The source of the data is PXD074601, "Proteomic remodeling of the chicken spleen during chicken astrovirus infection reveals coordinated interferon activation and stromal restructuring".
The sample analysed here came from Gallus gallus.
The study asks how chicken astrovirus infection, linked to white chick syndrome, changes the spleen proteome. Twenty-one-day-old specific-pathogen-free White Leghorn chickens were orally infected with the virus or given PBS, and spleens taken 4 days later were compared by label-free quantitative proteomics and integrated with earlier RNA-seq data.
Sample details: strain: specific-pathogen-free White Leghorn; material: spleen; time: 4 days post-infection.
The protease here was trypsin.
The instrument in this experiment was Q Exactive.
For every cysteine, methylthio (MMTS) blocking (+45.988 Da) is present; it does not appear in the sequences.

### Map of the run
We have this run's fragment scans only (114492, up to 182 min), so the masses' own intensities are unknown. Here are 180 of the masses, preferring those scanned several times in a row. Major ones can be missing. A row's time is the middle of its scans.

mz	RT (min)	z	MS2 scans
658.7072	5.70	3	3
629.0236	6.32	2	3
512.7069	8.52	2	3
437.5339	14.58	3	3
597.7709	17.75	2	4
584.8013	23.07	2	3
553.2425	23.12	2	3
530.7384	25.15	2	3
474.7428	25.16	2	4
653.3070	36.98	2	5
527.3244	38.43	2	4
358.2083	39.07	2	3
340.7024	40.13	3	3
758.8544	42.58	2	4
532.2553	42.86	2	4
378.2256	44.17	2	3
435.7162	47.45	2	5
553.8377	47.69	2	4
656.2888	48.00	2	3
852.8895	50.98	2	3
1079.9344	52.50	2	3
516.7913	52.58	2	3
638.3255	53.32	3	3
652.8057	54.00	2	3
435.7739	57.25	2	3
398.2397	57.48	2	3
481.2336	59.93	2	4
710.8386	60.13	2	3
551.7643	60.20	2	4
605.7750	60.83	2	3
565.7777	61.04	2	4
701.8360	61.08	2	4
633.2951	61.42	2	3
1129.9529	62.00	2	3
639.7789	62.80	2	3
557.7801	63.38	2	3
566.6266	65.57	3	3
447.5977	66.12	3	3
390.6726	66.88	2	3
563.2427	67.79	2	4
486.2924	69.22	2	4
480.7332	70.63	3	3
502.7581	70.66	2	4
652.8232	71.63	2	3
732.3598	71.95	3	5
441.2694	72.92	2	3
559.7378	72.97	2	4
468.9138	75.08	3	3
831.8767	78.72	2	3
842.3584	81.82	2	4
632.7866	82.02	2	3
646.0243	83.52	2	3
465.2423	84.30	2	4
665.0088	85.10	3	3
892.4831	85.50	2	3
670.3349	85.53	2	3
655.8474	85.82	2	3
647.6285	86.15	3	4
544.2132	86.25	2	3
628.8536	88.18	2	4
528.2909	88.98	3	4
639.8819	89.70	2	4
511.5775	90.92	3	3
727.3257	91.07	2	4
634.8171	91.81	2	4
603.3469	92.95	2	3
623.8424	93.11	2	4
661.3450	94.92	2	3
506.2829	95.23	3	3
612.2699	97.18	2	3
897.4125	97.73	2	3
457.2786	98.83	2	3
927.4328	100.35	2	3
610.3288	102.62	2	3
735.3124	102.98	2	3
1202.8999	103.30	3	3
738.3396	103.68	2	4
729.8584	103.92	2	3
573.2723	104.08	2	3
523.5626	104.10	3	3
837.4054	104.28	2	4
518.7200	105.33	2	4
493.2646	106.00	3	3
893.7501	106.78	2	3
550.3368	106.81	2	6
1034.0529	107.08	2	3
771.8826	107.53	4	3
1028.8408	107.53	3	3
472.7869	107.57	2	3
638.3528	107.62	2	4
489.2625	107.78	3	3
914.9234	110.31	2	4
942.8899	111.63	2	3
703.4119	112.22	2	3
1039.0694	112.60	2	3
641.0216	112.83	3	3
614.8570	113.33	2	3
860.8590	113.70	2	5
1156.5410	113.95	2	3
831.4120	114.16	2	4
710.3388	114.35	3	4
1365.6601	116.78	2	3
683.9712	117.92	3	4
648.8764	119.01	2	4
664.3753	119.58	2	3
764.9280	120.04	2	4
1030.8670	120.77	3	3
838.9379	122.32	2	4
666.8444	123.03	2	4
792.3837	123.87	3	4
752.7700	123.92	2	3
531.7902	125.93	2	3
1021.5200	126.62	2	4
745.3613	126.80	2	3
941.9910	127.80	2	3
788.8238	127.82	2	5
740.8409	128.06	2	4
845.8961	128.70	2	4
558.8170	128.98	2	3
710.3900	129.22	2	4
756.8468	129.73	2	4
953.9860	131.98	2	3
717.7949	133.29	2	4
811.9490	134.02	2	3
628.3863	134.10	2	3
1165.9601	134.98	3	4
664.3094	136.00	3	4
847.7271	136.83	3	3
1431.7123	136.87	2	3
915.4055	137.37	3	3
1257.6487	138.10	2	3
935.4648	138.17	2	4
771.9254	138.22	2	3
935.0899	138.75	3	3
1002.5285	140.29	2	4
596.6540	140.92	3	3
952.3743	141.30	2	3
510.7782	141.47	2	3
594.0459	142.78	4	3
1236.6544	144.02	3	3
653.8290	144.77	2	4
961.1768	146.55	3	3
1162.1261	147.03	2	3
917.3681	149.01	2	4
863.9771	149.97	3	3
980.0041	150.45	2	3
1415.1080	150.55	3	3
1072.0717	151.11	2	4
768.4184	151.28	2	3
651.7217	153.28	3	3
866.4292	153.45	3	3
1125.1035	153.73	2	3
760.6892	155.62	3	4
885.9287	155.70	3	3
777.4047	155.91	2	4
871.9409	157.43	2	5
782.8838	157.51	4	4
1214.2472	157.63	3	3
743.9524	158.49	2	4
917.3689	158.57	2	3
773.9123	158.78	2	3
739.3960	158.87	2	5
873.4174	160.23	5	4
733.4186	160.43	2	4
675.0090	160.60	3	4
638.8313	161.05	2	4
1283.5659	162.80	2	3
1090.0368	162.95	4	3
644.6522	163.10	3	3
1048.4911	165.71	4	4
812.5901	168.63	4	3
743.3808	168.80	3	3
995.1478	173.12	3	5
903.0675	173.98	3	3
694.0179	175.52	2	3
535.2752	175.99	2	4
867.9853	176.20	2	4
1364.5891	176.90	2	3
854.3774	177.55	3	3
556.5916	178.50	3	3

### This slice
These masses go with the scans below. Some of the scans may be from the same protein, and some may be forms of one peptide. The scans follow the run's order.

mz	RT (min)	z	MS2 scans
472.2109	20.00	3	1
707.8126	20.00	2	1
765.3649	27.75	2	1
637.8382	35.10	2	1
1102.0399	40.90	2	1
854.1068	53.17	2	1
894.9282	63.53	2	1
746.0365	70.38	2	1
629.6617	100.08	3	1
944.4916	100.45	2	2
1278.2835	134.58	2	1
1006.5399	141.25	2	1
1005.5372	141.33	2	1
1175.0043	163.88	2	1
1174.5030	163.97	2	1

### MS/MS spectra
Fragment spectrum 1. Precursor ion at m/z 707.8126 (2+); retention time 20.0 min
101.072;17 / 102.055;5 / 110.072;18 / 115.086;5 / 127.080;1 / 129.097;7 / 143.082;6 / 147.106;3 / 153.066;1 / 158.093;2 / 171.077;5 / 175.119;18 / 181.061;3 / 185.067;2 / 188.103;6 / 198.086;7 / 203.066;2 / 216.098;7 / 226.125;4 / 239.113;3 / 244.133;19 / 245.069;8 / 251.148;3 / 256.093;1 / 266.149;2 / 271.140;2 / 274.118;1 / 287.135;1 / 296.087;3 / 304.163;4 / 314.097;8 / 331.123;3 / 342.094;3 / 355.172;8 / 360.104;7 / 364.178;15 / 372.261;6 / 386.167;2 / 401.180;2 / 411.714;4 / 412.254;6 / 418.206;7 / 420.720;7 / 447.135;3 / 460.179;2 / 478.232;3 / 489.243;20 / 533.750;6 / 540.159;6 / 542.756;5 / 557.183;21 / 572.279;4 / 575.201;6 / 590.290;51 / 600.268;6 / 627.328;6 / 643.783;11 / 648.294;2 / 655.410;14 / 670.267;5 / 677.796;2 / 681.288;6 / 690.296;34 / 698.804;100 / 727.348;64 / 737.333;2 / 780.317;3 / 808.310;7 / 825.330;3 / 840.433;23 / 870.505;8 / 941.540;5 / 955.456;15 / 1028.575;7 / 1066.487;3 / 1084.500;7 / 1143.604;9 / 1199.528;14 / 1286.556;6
Ions assigned: a1 101.072 | immonium E 102.055 | immonium H 110.072 | y1-NH3 158.093 | y1 175.119 | a2 188.103 | b2-H2O 198.086 | int SD 203.066 | b2 216.098 | int HT 239.113 | int IH 251.148 | y2-NH3 287.135 | y2 304.163 | b3-NH3 314.097 | b3 331.123 | int DED-H2O 342.094 | y6-H2O++ 355.172 | int DED 360.104 | y6++ 364.178 | y3-NH3 401.180 | y7-H2O++ 411.714 | y3 418.206 | y7++ 420.720 | int SDED 447.135 | y8++ 478.232 | y4 489.243 | y9-H2O++ 533.750 | y9++ 542.756 | b5-H2O 557.183 | y5-H2O 572.279 | b5 575.201 | y5 590.290 | y10++ 600.268 | y11++ 643.783 | b6-H2O 670.267 | p-H2O++ 698.804 | y6 727.348 | b7-NH3 808.310 | b7 825.330 | y7 840.433 | y8 955.456 | y9-H2O 1066.487 | y9 1084.500 | y10 1199.528 | y11 1286.556
Peptide candidates:
#1 QSDEDIHTANER: 99%
From: Argininosuccinate lyase (ASL2, P05083)

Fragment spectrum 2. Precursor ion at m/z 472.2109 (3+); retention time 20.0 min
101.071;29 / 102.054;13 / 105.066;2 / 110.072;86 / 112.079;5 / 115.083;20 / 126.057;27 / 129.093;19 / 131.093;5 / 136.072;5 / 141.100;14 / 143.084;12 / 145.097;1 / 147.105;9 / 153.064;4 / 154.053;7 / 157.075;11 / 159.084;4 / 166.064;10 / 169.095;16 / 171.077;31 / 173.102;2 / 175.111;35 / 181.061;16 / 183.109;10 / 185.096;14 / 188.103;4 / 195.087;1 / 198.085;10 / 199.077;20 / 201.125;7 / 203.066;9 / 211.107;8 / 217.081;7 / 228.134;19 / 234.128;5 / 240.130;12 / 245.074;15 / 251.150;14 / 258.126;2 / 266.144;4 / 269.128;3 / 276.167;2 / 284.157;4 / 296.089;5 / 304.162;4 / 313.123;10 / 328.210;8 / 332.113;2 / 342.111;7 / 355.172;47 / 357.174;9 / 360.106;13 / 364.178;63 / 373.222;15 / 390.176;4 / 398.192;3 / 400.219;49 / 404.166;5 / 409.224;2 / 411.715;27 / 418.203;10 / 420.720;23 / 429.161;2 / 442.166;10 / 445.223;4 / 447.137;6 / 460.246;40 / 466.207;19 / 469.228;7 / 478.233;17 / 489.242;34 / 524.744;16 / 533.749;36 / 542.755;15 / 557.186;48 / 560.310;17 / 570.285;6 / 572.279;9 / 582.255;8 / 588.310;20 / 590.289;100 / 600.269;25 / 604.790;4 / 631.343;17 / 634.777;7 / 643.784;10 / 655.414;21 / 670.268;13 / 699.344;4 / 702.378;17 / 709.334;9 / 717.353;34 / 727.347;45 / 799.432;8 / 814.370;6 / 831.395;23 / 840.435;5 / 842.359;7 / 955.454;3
Same neutral mass as scan 1, at another charge and at about the same time. Shared peaks include that scan's y6++, y7, y7++, y8, y8++, y9++, y10++ and y11++.
Ions assigned: a1 101.071 | immonium E 102.054 | immonium H 110.072 | a2 188.103 | b2-H2O 198.085 | int SD 203.066 | int IH 251.150 | y2 304.162 | y6-H2O++ 355.172 | int DED 360.106 | y6++ 364.178 | b7-H2O++ 404.166 | y7-H2O++ 411.715 | y3 418.203 | y7++ 420.720 | int SDED 447.137 | p-H2O+++ 466.207 | y8-H2O++ 469.228 | y8++ 478.233 | y4 489.242 | y9-H2O++ 533.749 | y9++ 542.755 | b5-H2O 557.186 | y5-H2O 572.279 | y5 590.289 | y10++ 600.269 | y11-H2O++ 634.777 | y11++ 643.784 | b6-H2O 670.268 | y6-H2O 709.334 | y6 727.347 | y7 840.435 | y8 955.454
Peptide candidates:
#1 QSDEDIHTANER: 99%
From: Argininosuccinate lyase (ASL2, P05083)

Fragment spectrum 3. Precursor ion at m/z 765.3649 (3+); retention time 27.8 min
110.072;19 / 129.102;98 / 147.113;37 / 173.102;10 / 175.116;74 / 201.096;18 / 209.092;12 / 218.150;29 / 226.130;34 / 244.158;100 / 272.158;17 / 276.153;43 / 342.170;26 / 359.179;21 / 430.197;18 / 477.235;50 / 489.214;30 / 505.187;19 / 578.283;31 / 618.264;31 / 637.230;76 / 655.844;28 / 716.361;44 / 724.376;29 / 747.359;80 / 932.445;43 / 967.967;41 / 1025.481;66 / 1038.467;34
Ions assigned: immonium H 110.072 | y1-H2O 129.102 | y1 147.113 | y2 218.150 | b4 430.197 | y12++ 655.844 | y13++ 724.376 | b14++ 747.359 | y17++ 932.445 | y18++ 967.967 | y19++ 1025.481 | b19++ 1038.467
Peptide candidates:
#1 DKDASEEAHGPSLRPQNQDAK as its M+1 isotope: 90%
From: Flavin containing dimethylaniline monoxygenase 4 (PRRC2C, A0A8V0YP40)

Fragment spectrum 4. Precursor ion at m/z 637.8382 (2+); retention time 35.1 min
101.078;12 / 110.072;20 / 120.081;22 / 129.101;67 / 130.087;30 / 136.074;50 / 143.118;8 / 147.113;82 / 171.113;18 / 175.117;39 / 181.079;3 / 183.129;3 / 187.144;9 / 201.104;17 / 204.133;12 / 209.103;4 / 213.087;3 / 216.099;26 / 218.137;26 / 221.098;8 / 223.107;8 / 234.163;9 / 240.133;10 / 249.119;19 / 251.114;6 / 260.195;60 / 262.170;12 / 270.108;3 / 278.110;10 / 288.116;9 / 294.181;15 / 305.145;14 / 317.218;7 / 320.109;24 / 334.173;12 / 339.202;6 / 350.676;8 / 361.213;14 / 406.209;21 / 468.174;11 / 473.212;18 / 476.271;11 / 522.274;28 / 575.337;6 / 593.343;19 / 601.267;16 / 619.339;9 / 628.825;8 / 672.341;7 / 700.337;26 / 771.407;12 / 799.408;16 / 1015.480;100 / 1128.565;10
Ions assigned: y1-H2O 129.101 | y1-NH3 130.087 | y1 147.113 | y2 260.195 | b6++ 350.676 | b4 473.212 | y4 476.271 | y5 575.337 | b5 601.267 | p-H2O++ 628.825 | a6 672.341 | b6 700.337 | a7 771.407 | b7 799.408 | b9 1015.480 | b10 1128.565
Peptide candidates:
#1 SRNDQVVTDLK: 99%
From: Argininosuccinate lyase (ASL2, P05083)

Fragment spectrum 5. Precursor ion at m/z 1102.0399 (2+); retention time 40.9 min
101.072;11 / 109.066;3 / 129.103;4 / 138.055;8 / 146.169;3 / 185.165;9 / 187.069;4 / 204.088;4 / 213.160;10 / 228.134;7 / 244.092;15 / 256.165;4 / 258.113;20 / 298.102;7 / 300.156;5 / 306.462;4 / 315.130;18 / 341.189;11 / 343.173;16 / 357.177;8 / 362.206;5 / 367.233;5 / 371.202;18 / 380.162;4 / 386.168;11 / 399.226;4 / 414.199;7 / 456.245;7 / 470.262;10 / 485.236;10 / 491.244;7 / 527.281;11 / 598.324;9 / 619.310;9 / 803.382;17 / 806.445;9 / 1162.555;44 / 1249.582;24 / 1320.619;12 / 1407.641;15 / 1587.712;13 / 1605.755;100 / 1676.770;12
Ions assigned: immonium Q 101.072 | y1-H2O 129.103 | a2 185.165 | int DA 187.069 | b2 213.160 | int VQ 228.134 | int QD 244.092 | int QDA 315.130 | int APTS 357.177 | int QDAA 386.168 | int VQDA 414.199 | b4 456.245 | b5 527.281 | b6 598.324 | y16++ 803.382 | y11 1162.555 | y12 1249.582 | y13 1320.619 | y14 1407.641 | y16 1605.755 | y17 1676.770
Peptide candidates:
#1 IVQDAAPTSASPESTQTETAAK: 90%
From: Flavin containing dimethylaniline monoxygenase 4 (PRRC2C, A0A8V0YP40)

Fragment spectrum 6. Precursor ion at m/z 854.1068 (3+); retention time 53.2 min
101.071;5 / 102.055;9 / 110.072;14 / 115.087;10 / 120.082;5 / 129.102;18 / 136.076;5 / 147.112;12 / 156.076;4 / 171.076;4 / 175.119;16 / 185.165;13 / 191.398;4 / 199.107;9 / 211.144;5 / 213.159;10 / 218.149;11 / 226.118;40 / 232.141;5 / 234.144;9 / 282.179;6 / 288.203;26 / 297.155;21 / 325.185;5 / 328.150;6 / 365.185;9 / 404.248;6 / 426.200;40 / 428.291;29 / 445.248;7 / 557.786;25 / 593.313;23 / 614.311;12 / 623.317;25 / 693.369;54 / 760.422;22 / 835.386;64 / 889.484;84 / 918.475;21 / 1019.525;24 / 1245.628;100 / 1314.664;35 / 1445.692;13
Ions assigned: immonium Q 101.071 | immonium E 102.055 | immonium H 110.072 | y1-H2O 129.102 | y1 147.112 | int PL 211.144 | y2 218.149 | int PQ 226.118 | int APL 282.179 | int PQA 297.155 | int QVP 325.185 | int PET 328.150 | y4 428.291 | b8++ 445.248 | b11++ 593.313 | y13-H2O++ 614.311 | y13++ 623.317 | b6 693.369 | y8 760.422 | b8 889.484 | y10 918.475 | y11 1019.525 | y13 1245.628 | b12 1314.664 | y15 1445.692
Peptide candidates:
#1 KEAHQVPVPQAEPETSASSSAPLAK as its M+1 isotope: 90%
From: Flavin containing dimethylaniline monoxygenase 4 (PRRC2C, A0A8V0YP40)

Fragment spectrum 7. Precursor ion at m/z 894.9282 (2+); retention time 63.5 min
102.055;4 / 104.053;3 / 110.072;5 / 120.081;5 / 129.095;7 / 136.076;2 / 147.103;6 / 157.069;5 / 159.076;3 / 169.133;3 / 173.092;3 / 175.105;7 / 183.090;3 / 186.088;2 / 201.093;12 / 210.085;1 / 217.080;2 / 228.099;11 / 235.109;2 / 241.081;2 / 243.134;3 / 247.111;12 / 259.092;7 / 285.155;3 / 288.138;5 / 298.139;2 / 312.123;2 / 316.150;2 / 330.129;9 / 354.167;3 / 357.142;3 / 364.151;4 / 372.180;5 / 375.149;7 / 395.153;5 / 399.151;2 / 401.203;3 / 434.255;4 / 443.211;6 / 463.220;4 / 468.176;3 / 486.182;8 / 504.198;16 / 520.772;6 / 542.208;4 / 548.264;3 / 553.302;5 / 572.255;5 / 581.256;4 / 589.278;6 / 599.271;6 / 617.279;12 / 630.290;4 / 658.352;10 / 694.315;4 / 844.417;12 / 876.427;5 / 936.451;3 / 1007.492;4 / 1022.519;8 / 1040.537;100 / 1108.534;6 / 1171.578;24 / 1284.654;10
Ions assigned: immonium E 102.055 | immonium M 104.053 | immonium H 110.072 | int SA 159.076 | int ES 217.080 | b3-H2O 228.099 | int EE-H2O 241.081 | int EL 243.134 | int EE 259.092 | int AEE 330.129 | b4-H2O 357.142 | b4 375.149 | int AEEL 443.211 | b5-H2O 486.182 | b5 504.198 | y10++ 520.772 | b6-H2O 599.271 | b6 617.279 | y6 658.352 | y8 844.417 | y10-H2O 1022.519 | y10 1040.537 | y11 1171.578 | y12 1284.654
Peptide candidates:
#1 SSAEELMPVGESHSSLK as its M+1 isotope: 90%
From: Flavin containing dimethylaniline monoxygenase 4 (PRRC2C, A0A8V0YP40)

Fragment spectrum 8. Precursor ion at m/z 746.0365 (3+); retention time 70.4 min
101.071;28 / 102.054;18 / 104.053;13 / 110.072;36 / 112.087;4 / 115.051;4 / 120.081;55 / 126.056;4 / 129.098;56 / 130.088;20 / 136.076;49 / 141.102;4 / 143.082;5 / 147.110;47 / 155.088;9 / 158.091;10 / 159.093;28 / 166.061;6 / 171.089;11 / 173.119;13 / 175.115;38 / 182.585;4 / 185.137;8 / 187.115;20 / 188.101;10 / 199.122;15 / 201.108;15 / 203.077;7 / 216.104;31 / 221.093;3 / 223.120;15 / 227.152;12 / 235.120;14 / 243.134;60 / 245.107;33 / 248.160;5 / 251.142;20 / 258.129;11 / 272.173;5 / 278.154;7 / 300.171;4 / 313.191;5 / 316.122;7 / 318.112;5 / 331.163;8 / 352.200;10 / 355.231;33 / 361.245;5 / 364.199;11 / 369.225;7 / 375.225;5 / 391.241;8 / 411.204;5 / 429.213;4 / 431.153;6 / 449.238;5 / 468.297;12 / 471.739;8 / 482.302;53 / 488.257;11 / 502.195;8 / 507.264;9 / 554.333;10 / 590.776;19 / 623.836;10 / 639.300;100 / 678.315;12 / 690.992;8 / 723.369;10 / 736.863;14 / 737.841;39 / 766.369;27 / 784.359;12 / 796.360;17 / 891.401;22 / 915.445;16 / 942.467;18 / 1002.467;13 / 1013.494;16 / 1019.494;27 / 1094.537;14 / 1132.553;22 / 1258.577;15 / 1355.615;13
Ions assigned: immonium Q 101.071 | immonium E 102.054 | immonium R-NH3 112.087 | immonium F 120.081 | y1-NH3 130.088 | y1 147.110 | y2 248.160 | y4 449.238 | b8++ 471.739 | b4 488.257 | b9++ 507.264 | y7 766.369 | b8 942.467 | b9 1013.494 | y10 1094.537
Peptide candidates:
#1 FPSRPLEDAQSLQTDTSNTK as its M+1 isotope: 70%
From: Flavin containing dimethylaniline monoxygenase 4 (PRRC2C, A0A8V0YP40), if the peptide is right

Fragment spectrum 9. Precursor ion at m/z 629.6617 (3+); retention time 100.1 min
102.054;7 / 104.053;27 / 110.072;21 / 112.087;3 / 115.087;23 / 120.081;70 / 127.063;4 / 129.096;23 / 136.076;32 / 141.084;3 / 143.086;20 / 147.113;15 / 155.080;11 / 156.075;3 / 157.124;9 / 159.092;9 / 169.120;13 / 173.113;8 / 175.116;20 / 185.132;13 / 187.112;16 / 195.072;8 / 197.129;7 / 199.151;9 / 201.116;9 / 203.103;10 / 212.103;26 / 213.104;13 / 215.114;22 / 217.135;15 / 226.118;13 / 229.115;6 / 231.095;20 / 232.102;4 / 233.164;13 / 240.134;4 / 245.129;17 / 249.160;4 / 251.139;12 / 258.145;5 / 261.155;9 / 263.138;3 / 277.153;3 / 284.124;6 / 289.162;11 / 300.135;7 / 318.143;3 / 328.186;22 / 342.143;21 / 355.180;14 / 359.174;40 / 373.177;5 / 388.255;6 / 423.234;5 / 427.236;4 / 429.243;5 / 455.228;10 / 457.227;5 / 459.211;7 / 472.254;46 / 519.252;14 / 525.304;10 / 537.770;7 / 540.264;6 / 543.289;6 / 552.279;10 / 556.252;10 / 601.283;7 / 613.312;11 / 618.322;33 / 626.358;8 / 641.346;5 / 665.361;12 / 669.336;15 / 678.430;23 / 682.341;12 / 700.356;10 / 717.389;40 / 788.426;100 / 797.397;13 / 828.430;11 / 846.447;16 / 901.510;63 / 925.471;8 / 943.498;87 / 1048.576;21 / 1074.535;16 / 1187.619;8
Ions assigned: immonium E 102.054 | immonium M 104.053 | immonium H 110.072 | a2 115.087 | immonium Y 136.076 | y1 147.113 | b3-H2O 226.118 | y2-NH3 258.145 | int PGY 318.143 | int IDV 328.186 | b4 373.177 | y3 388.255 | int EIDV 457.227 | int TEID 459.211 | y8++ 472.254 | y4 525.304 | y9++ 537.770 | int PGYTH 556.252 | b6 601.283 | y5 626.358 | int PGYTHL 669.336 | b7-H2O 682.341 | b7 700.356 | y7-H2O 828.430 | y7 846.447 | y8-H2O 925.471 | y8 943.498 | y9 1074.535 | y10 1187.619
Peptide candidates:
#1 AATEIDVIMPGYTHLQK: 99%
From: Argininosuccinate lyase (ASL2, P05083)
Apparently also in the isolation window: NPFLAVVTENR (2+, m/z 630.34): b2 212.103 | y2 289.162 | b3 359.174 | y4 519.252 | b5 543.289 | y5 618.322 | y6 717.389 | y7 788.426 | y8 901.510 | y9 1048.576

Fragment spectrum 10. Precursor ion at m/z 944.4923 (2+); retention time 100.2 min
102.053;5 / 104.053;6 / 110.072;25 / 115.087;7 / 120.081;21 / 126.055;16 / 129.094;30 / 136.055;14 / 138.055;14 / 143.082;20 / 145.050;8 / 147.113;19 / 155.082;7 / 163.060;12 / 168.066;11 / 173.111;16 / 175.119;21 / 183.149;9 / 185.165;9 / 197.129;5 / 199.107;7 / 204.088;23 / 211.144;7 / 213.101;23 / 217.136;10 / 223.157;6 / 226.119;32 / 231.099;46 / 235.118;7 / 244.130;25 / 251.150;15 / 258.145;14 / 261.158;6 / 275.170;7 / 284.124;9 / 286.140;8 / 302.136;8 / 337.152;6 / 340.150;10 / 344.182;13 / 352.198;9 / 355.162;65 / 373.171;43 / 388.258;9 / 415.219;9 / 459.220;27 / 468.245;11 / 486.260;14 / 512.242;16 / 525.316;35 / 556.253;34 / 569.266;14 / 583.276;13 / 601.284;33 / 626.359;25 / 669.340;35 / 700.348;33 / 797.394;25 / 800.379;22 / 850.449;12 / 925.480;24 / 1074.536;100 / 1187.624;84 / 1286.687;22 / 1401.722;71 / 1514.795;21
Ions assigned: immonium M 104.053 | immonium H 110.072 | a2 115.087 | b2 143.082 | y1 147.113 | int PG 155.082 | int HL-CO 223.157 | b3-H2O 226.119 | int TE 231.099 | b3 244.130 | int HL 251.150 | y2-NH3 258.145 | y2 275.170 | int ATE-H2O 284.124 | int ATE 302.136 | int TEI 344.182 | int THL 352.198 | b4-H2O 355.162 | b4 373.171 | y3 388.258 | int ATEI 415.219 | b5-H2O 468.245 | b5 486.260 | y4 525.316 | int PGYTH 556.253 | b6-H2O 583.276 | b6 601.284 | y5 626.359 | int PGYTHL 669.340 | b7 700.348 | y8-H2O 925.480 | y9 1074.536 | y10 1187.624 | y11 1286.687 | y12 1401.722 | y13 1514.795
Peptide candidates:
#1 AATEIDVIMPGYTHLQK as its M+1 isotope: 99%
From: Argininosuccinate lyase (ASL2, P05083)

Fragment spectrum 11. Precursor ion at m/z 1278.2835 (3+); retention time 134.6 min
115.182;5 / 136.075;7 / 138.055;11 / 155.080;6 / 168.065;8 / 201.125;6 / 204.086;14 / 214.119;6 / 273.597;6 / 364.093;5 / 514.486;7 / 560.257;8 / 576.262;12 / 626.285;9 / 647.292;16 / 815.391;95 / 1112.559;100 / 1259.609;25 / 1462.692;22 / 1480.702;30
Ions assigned: immonium Y 136.075 | int PG 155.080 | int SL 201.125 | int VN 214.119 | b5 560.257 | y5 576.262 | y6 647.292 | y8 815.391 | y11 1112.559 | y12 1259.609 | b15-H2O 1462.692 | b15 1480.702
Peptide candidates:
#1 SWANTKPGGQDGPALPVNSYFQQEFPSLPAAGDQEK as its M+1 isotope: 55%
From: Flavin containing dimethylaniline monoxygenase 4 (PRRC2C, A0A8V0YP40), if the peptide is right

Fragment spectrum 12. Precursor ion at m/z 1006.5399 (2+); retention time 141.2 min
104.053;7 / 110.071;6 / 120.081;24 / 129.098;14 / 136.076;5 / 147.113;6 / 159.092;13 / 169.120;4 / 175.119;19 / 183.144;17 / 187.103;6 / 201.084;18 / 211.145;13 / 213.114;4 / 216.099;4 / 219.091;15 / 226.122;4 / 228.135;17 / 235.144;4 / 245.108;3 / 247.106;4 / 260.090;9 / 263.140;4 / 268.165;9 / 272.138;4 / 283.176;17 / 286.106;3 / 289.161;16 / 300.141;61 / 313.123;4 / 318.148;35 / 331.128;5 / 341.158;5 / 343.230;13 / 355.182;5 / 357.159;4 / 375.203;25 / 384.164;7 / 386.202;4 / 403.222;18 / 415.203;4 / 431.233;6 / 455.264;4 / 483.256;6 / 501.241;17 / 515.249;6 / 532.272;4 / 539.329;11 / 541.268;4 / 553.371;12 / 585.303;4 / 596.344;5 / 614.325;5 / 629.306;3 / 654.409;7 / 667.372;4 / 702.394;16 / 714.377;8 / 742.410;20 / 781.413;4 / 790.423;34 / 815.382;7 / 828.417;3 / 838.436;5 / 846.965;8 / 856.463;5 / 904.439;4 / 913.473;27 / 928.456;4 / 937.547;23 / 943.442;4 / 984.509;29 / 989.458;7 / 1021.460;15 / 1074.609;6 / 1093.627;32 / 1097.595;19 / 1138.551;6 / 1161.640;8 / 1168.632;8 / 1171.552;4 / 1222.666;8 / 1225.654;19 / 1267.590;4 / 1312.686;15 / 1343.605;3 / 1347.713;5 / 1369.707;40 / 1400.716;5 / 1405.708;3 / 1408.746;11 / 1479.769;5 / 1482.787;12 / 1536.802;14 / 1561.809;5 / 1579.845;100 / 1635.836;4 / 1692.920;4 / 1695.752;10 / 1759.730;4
Ions assigned: immonium M 104.053 | y1 175.119 | int LP 211.145 | int SGA 216.099 | int PLG 268.165 | y2-H2O 272.138 | b3-H2O 300.141 | b3 318.148 | y3-NH3 386.202 | b4 431.233 | int PLGSGA 483.256 | y4-NH3 515.249 | y4 532.272 | y6 742.410 | y16-H2O++ 781.413 | y16++ 790.423 | y7-H2O 838.436 | y17++ 846.965 | b10 913.473 | y9 984.509 | b12 1097.595 | y11 1168.632 | y12 1225.654 | y13 1312.686 | b15-H2O 1347.713 | y14 1369.707 | y15 1482.787 | y16 1579.845 | y17 1692.920
Peptide candidates:
#1 MSVLPLGSGALAGNPLEIDR as its M+2 isotope: 99%
From: Argininosuccinate lyase (ASL2, P05083)

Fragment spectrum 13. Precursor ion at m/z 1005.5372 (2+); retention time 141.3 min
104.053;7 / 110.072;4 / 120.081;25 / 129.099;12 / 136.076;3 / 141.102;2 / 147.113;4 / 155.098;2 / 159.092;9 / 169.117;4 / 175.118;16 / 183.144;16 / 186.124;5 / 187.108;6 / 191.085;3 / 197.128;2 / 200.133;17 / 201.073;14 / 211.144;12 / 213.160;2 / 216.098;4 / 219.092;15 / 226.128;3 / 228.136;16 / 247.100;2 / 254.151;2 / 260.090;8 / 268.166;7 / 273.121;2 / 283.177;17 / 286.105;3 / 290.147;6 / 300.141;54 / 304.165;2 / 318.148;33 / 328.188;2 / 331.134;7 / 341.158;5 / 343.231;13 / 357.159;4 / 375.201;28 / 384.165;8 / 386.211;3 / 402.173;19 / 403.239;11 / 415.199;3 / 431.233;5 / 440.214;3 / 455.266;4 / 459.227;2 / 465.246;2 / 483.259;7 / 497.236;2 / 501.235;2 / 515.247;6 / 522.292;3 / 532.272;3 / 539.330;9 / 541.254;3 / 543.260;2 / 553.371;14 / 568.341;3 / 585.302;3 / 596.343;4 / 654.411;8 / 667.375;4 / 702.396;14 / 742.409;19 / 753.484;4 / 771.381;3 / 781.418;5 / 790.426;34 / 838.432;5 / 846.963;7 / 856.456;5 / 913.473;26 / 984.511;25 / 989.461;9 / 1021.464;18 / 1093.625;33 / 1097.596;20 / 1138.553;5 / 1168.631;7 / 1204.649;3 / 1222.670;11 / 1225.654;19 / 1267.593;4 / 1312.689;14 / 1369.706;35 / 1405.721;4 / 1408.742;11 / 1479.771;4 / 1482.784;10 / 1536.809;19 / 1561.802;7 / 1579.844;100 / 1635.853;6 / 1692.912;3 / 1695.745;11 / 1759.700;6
Ions assigned: immonium M 104.053 | y1 175.118 | int SV 187.108 | a2 191.085 | int LP 211.144 | int VL 213.160 | int SGA 216.098 | int PLG 268.166 | y2-NH3 273.121 | y2 290.147 | b3-H2O 300.141 | b3 318.148 | y3-NH3 386.211 | a4 403.239 | b4 431.233 | int PLGSGA 483.259 | y4-NH3 515.247 | y4 532.272 | y6 742.409 | y16-H2O++ 781.418 | y16++ 790.426 | y7-H2O 838.432 | y17++ 846.963 | y7 856.456 | b10 913.473 | y9 984.511 | b12 1097.596 | y11 1168.631 | y12 1225.654 | y13 1312.689 | y14 1369.706 | y15 1482.784 | y16 1579.844 | y17 1692.912
Peptide candidates:
#1 MSVLPLGSGALAGNPLEIDR: 99%
From: Argininosuccinate lyase (ASL2, P05083)

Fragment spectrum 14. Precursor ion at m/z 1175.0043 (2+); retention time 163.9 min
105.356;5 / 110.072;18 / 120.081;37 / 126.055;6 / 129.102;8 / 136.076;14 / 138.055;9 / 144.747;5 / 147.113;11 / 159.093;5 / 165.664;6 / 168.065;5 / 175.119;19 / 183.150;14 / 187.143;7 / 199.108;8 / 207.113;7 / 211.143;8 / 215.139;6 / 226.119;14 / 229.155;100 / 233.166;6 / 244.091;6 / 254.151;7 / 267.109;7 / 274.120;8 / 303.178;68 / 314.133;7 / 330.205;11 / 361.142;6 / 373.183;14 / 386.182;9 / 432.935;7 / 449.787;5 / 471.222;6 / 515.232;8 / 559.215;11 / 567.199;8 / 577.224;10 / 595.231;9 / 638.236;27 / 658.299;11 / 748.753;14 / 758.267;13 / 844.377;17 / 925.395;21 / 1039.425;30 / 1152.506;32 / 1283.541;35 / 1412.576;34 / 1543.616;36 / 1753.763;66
Ions assigned: immonium F 120.081 | y1 175.119 | int PI-CO 183.150 | a2 207.113 | int PI 211.143 | int DQ 244.091 | b3-H2O 274.120 | y2 303.178 | int TDP 314.133 | b4-H2O 361.142 | int PIME 471.222 | y4 567.199 | b6-H2O 577.224 | b6 595.231 | y5 638.236 | y8 925.395 | y9 1039.425 | y10 1152.506 | y11 1283.541 | y12 1412.576 | y13 1543.616 | y15 1753.763
Peptide candidates:
#1 FSGSTDPIMEMLNSSIACDQR as its M+1 isotope: 99%
From: Argininosuccinate lyase (ASL2, P05083)

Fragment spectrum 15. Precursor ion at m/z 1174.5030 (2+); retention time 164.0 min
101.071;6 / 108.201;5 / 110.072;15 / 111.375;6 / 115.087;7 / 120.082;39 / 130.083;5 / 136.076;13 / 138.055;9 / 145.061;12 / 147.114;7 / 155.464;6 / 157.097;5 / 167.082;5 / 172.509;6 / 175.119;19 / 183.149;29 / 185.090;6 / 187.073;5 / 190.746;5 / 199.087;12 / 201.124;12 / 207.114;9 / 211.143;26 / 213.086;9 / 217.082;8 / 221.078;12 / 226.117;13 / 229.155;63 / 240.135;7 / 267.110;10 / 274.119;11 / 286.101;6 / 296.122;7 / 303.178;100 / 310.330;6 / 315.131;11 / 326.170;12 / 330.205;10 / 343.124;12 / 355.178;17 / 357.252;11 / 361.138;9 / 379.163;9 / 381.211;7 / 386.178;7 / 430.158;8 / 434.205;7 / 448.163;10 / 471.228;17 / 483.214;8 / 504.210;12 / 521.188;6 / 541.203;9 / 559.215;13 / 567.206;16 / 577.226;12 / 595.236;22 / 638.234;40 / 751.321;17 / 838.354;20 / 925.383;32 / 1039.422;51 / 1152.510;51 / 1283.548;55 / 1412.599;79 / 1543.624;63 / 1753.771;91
Ions assigned: immonium Q 101.071 | immonium F 120.082 | int SG 145.061 | y1 175.119 | int PI-CO 183.149 | int DP-CO 185.090 | int SI 201.124 | a2 207.114 | int PI 211.143 | int DP 213.086 | int TD 217.082 | b3-H2O 274.119 | y2 303.178 | int DPI 326.170 | int GSTD 361.138 | b4 379.163 | int PIME 471.228 | y4 567.206 | b6-H2O 577.226 | b6 595.236 | y5 638.234 | y6 751.321 | y7 838.354 | y8 925.383 | y9 1039.422 | y10 1152.510 | y11 1283.548 | y12 1412.599 | y13 1543.624 | y15 1753.771
Peptide candidates:
#1 FSGSTDPIMEMLNSSIACDQR: 99%
From: Argininosuccinate lyase (ASL2, P05083)

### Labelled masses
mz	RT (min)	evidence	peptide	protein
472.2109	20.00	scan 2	QSDEDIHTANER	ASL2
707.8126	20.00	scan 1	QSDEDIHTANER	ASL2
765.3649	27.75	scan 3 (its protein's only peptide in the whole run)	DKDASEEAHGPSLRPQNQDAK as its M+1 isotope	PRRC2C (rests on one peptide)
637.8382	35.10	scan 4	SRNDQVVTDLK	ASL2
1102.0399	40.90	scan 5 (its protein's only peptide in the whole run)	IVQDAAPTSASPESTQTETAAK	PRRC2C (rests on one peptide)
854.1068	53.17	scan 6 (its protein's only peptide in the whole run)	KEAHQVPVPQAEPETSASSSAPLAK as its M+1 isotope	PRRC2C (rests on one peptide)
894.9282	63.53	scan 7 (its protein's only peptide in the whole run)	SSAEELMPVGESHSSLK as its M+1 isotope	PRRC2C (rests on one peptide)
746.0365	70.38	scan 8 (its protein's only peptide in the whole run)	FPSRPLEDAQSLQTDTSNTK as its M+1 isotope (uncertain)	PRRC2C, if the peptide is right (rests on one peptide)
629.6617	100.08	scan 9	AATEIDVIMPGYTHLQK	ASL2
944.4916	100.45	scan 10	AATEIDVIMPGYTHLQK as its M+1 isotope	ASL2
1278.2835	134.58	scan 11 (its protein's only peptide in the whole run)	SWANTKPGGQDGPALPVNSYFQQEFPSLPAAGDQEK as its M+1 isotope (uncertain)	PRRC2C, if the peptide is right (rests on one peptide)
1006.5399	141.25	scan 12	MSVLPLGSGALAGNPLEIDR as its M+2 isotope	ASL2
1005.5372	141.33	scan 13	MSVLPLGSGALAGNPLEIDR	ASL2
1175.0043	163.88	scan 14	FSGSTDPIMEMLNSSIACDQR as its M+1 isotope	ASL2
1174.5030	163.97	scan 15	FSGSTDPIMEMLNSSIACDQR	ASL2

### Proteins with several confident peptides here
- Scans 1, 2, 4, 9, 10, 12, 13, 14 and 15: 5 peptides of Argininosuccinate lyase (ASL2, P05083). These scans cover residues 13-33, 83-94, 112-122, 147-163 and 194-213 of its 466 residues.
- Scans 3, 5, 6 and 7: 4 peptides of Flavin containing dimethylaniline monoxygenase 4 (PRRC2C, A0A8V0YP40). These scans cover residues 162-182, 904-920, 1059-1083 and 1085-1106 of its 2661 residues. Scans 8 and 11 may belong here too.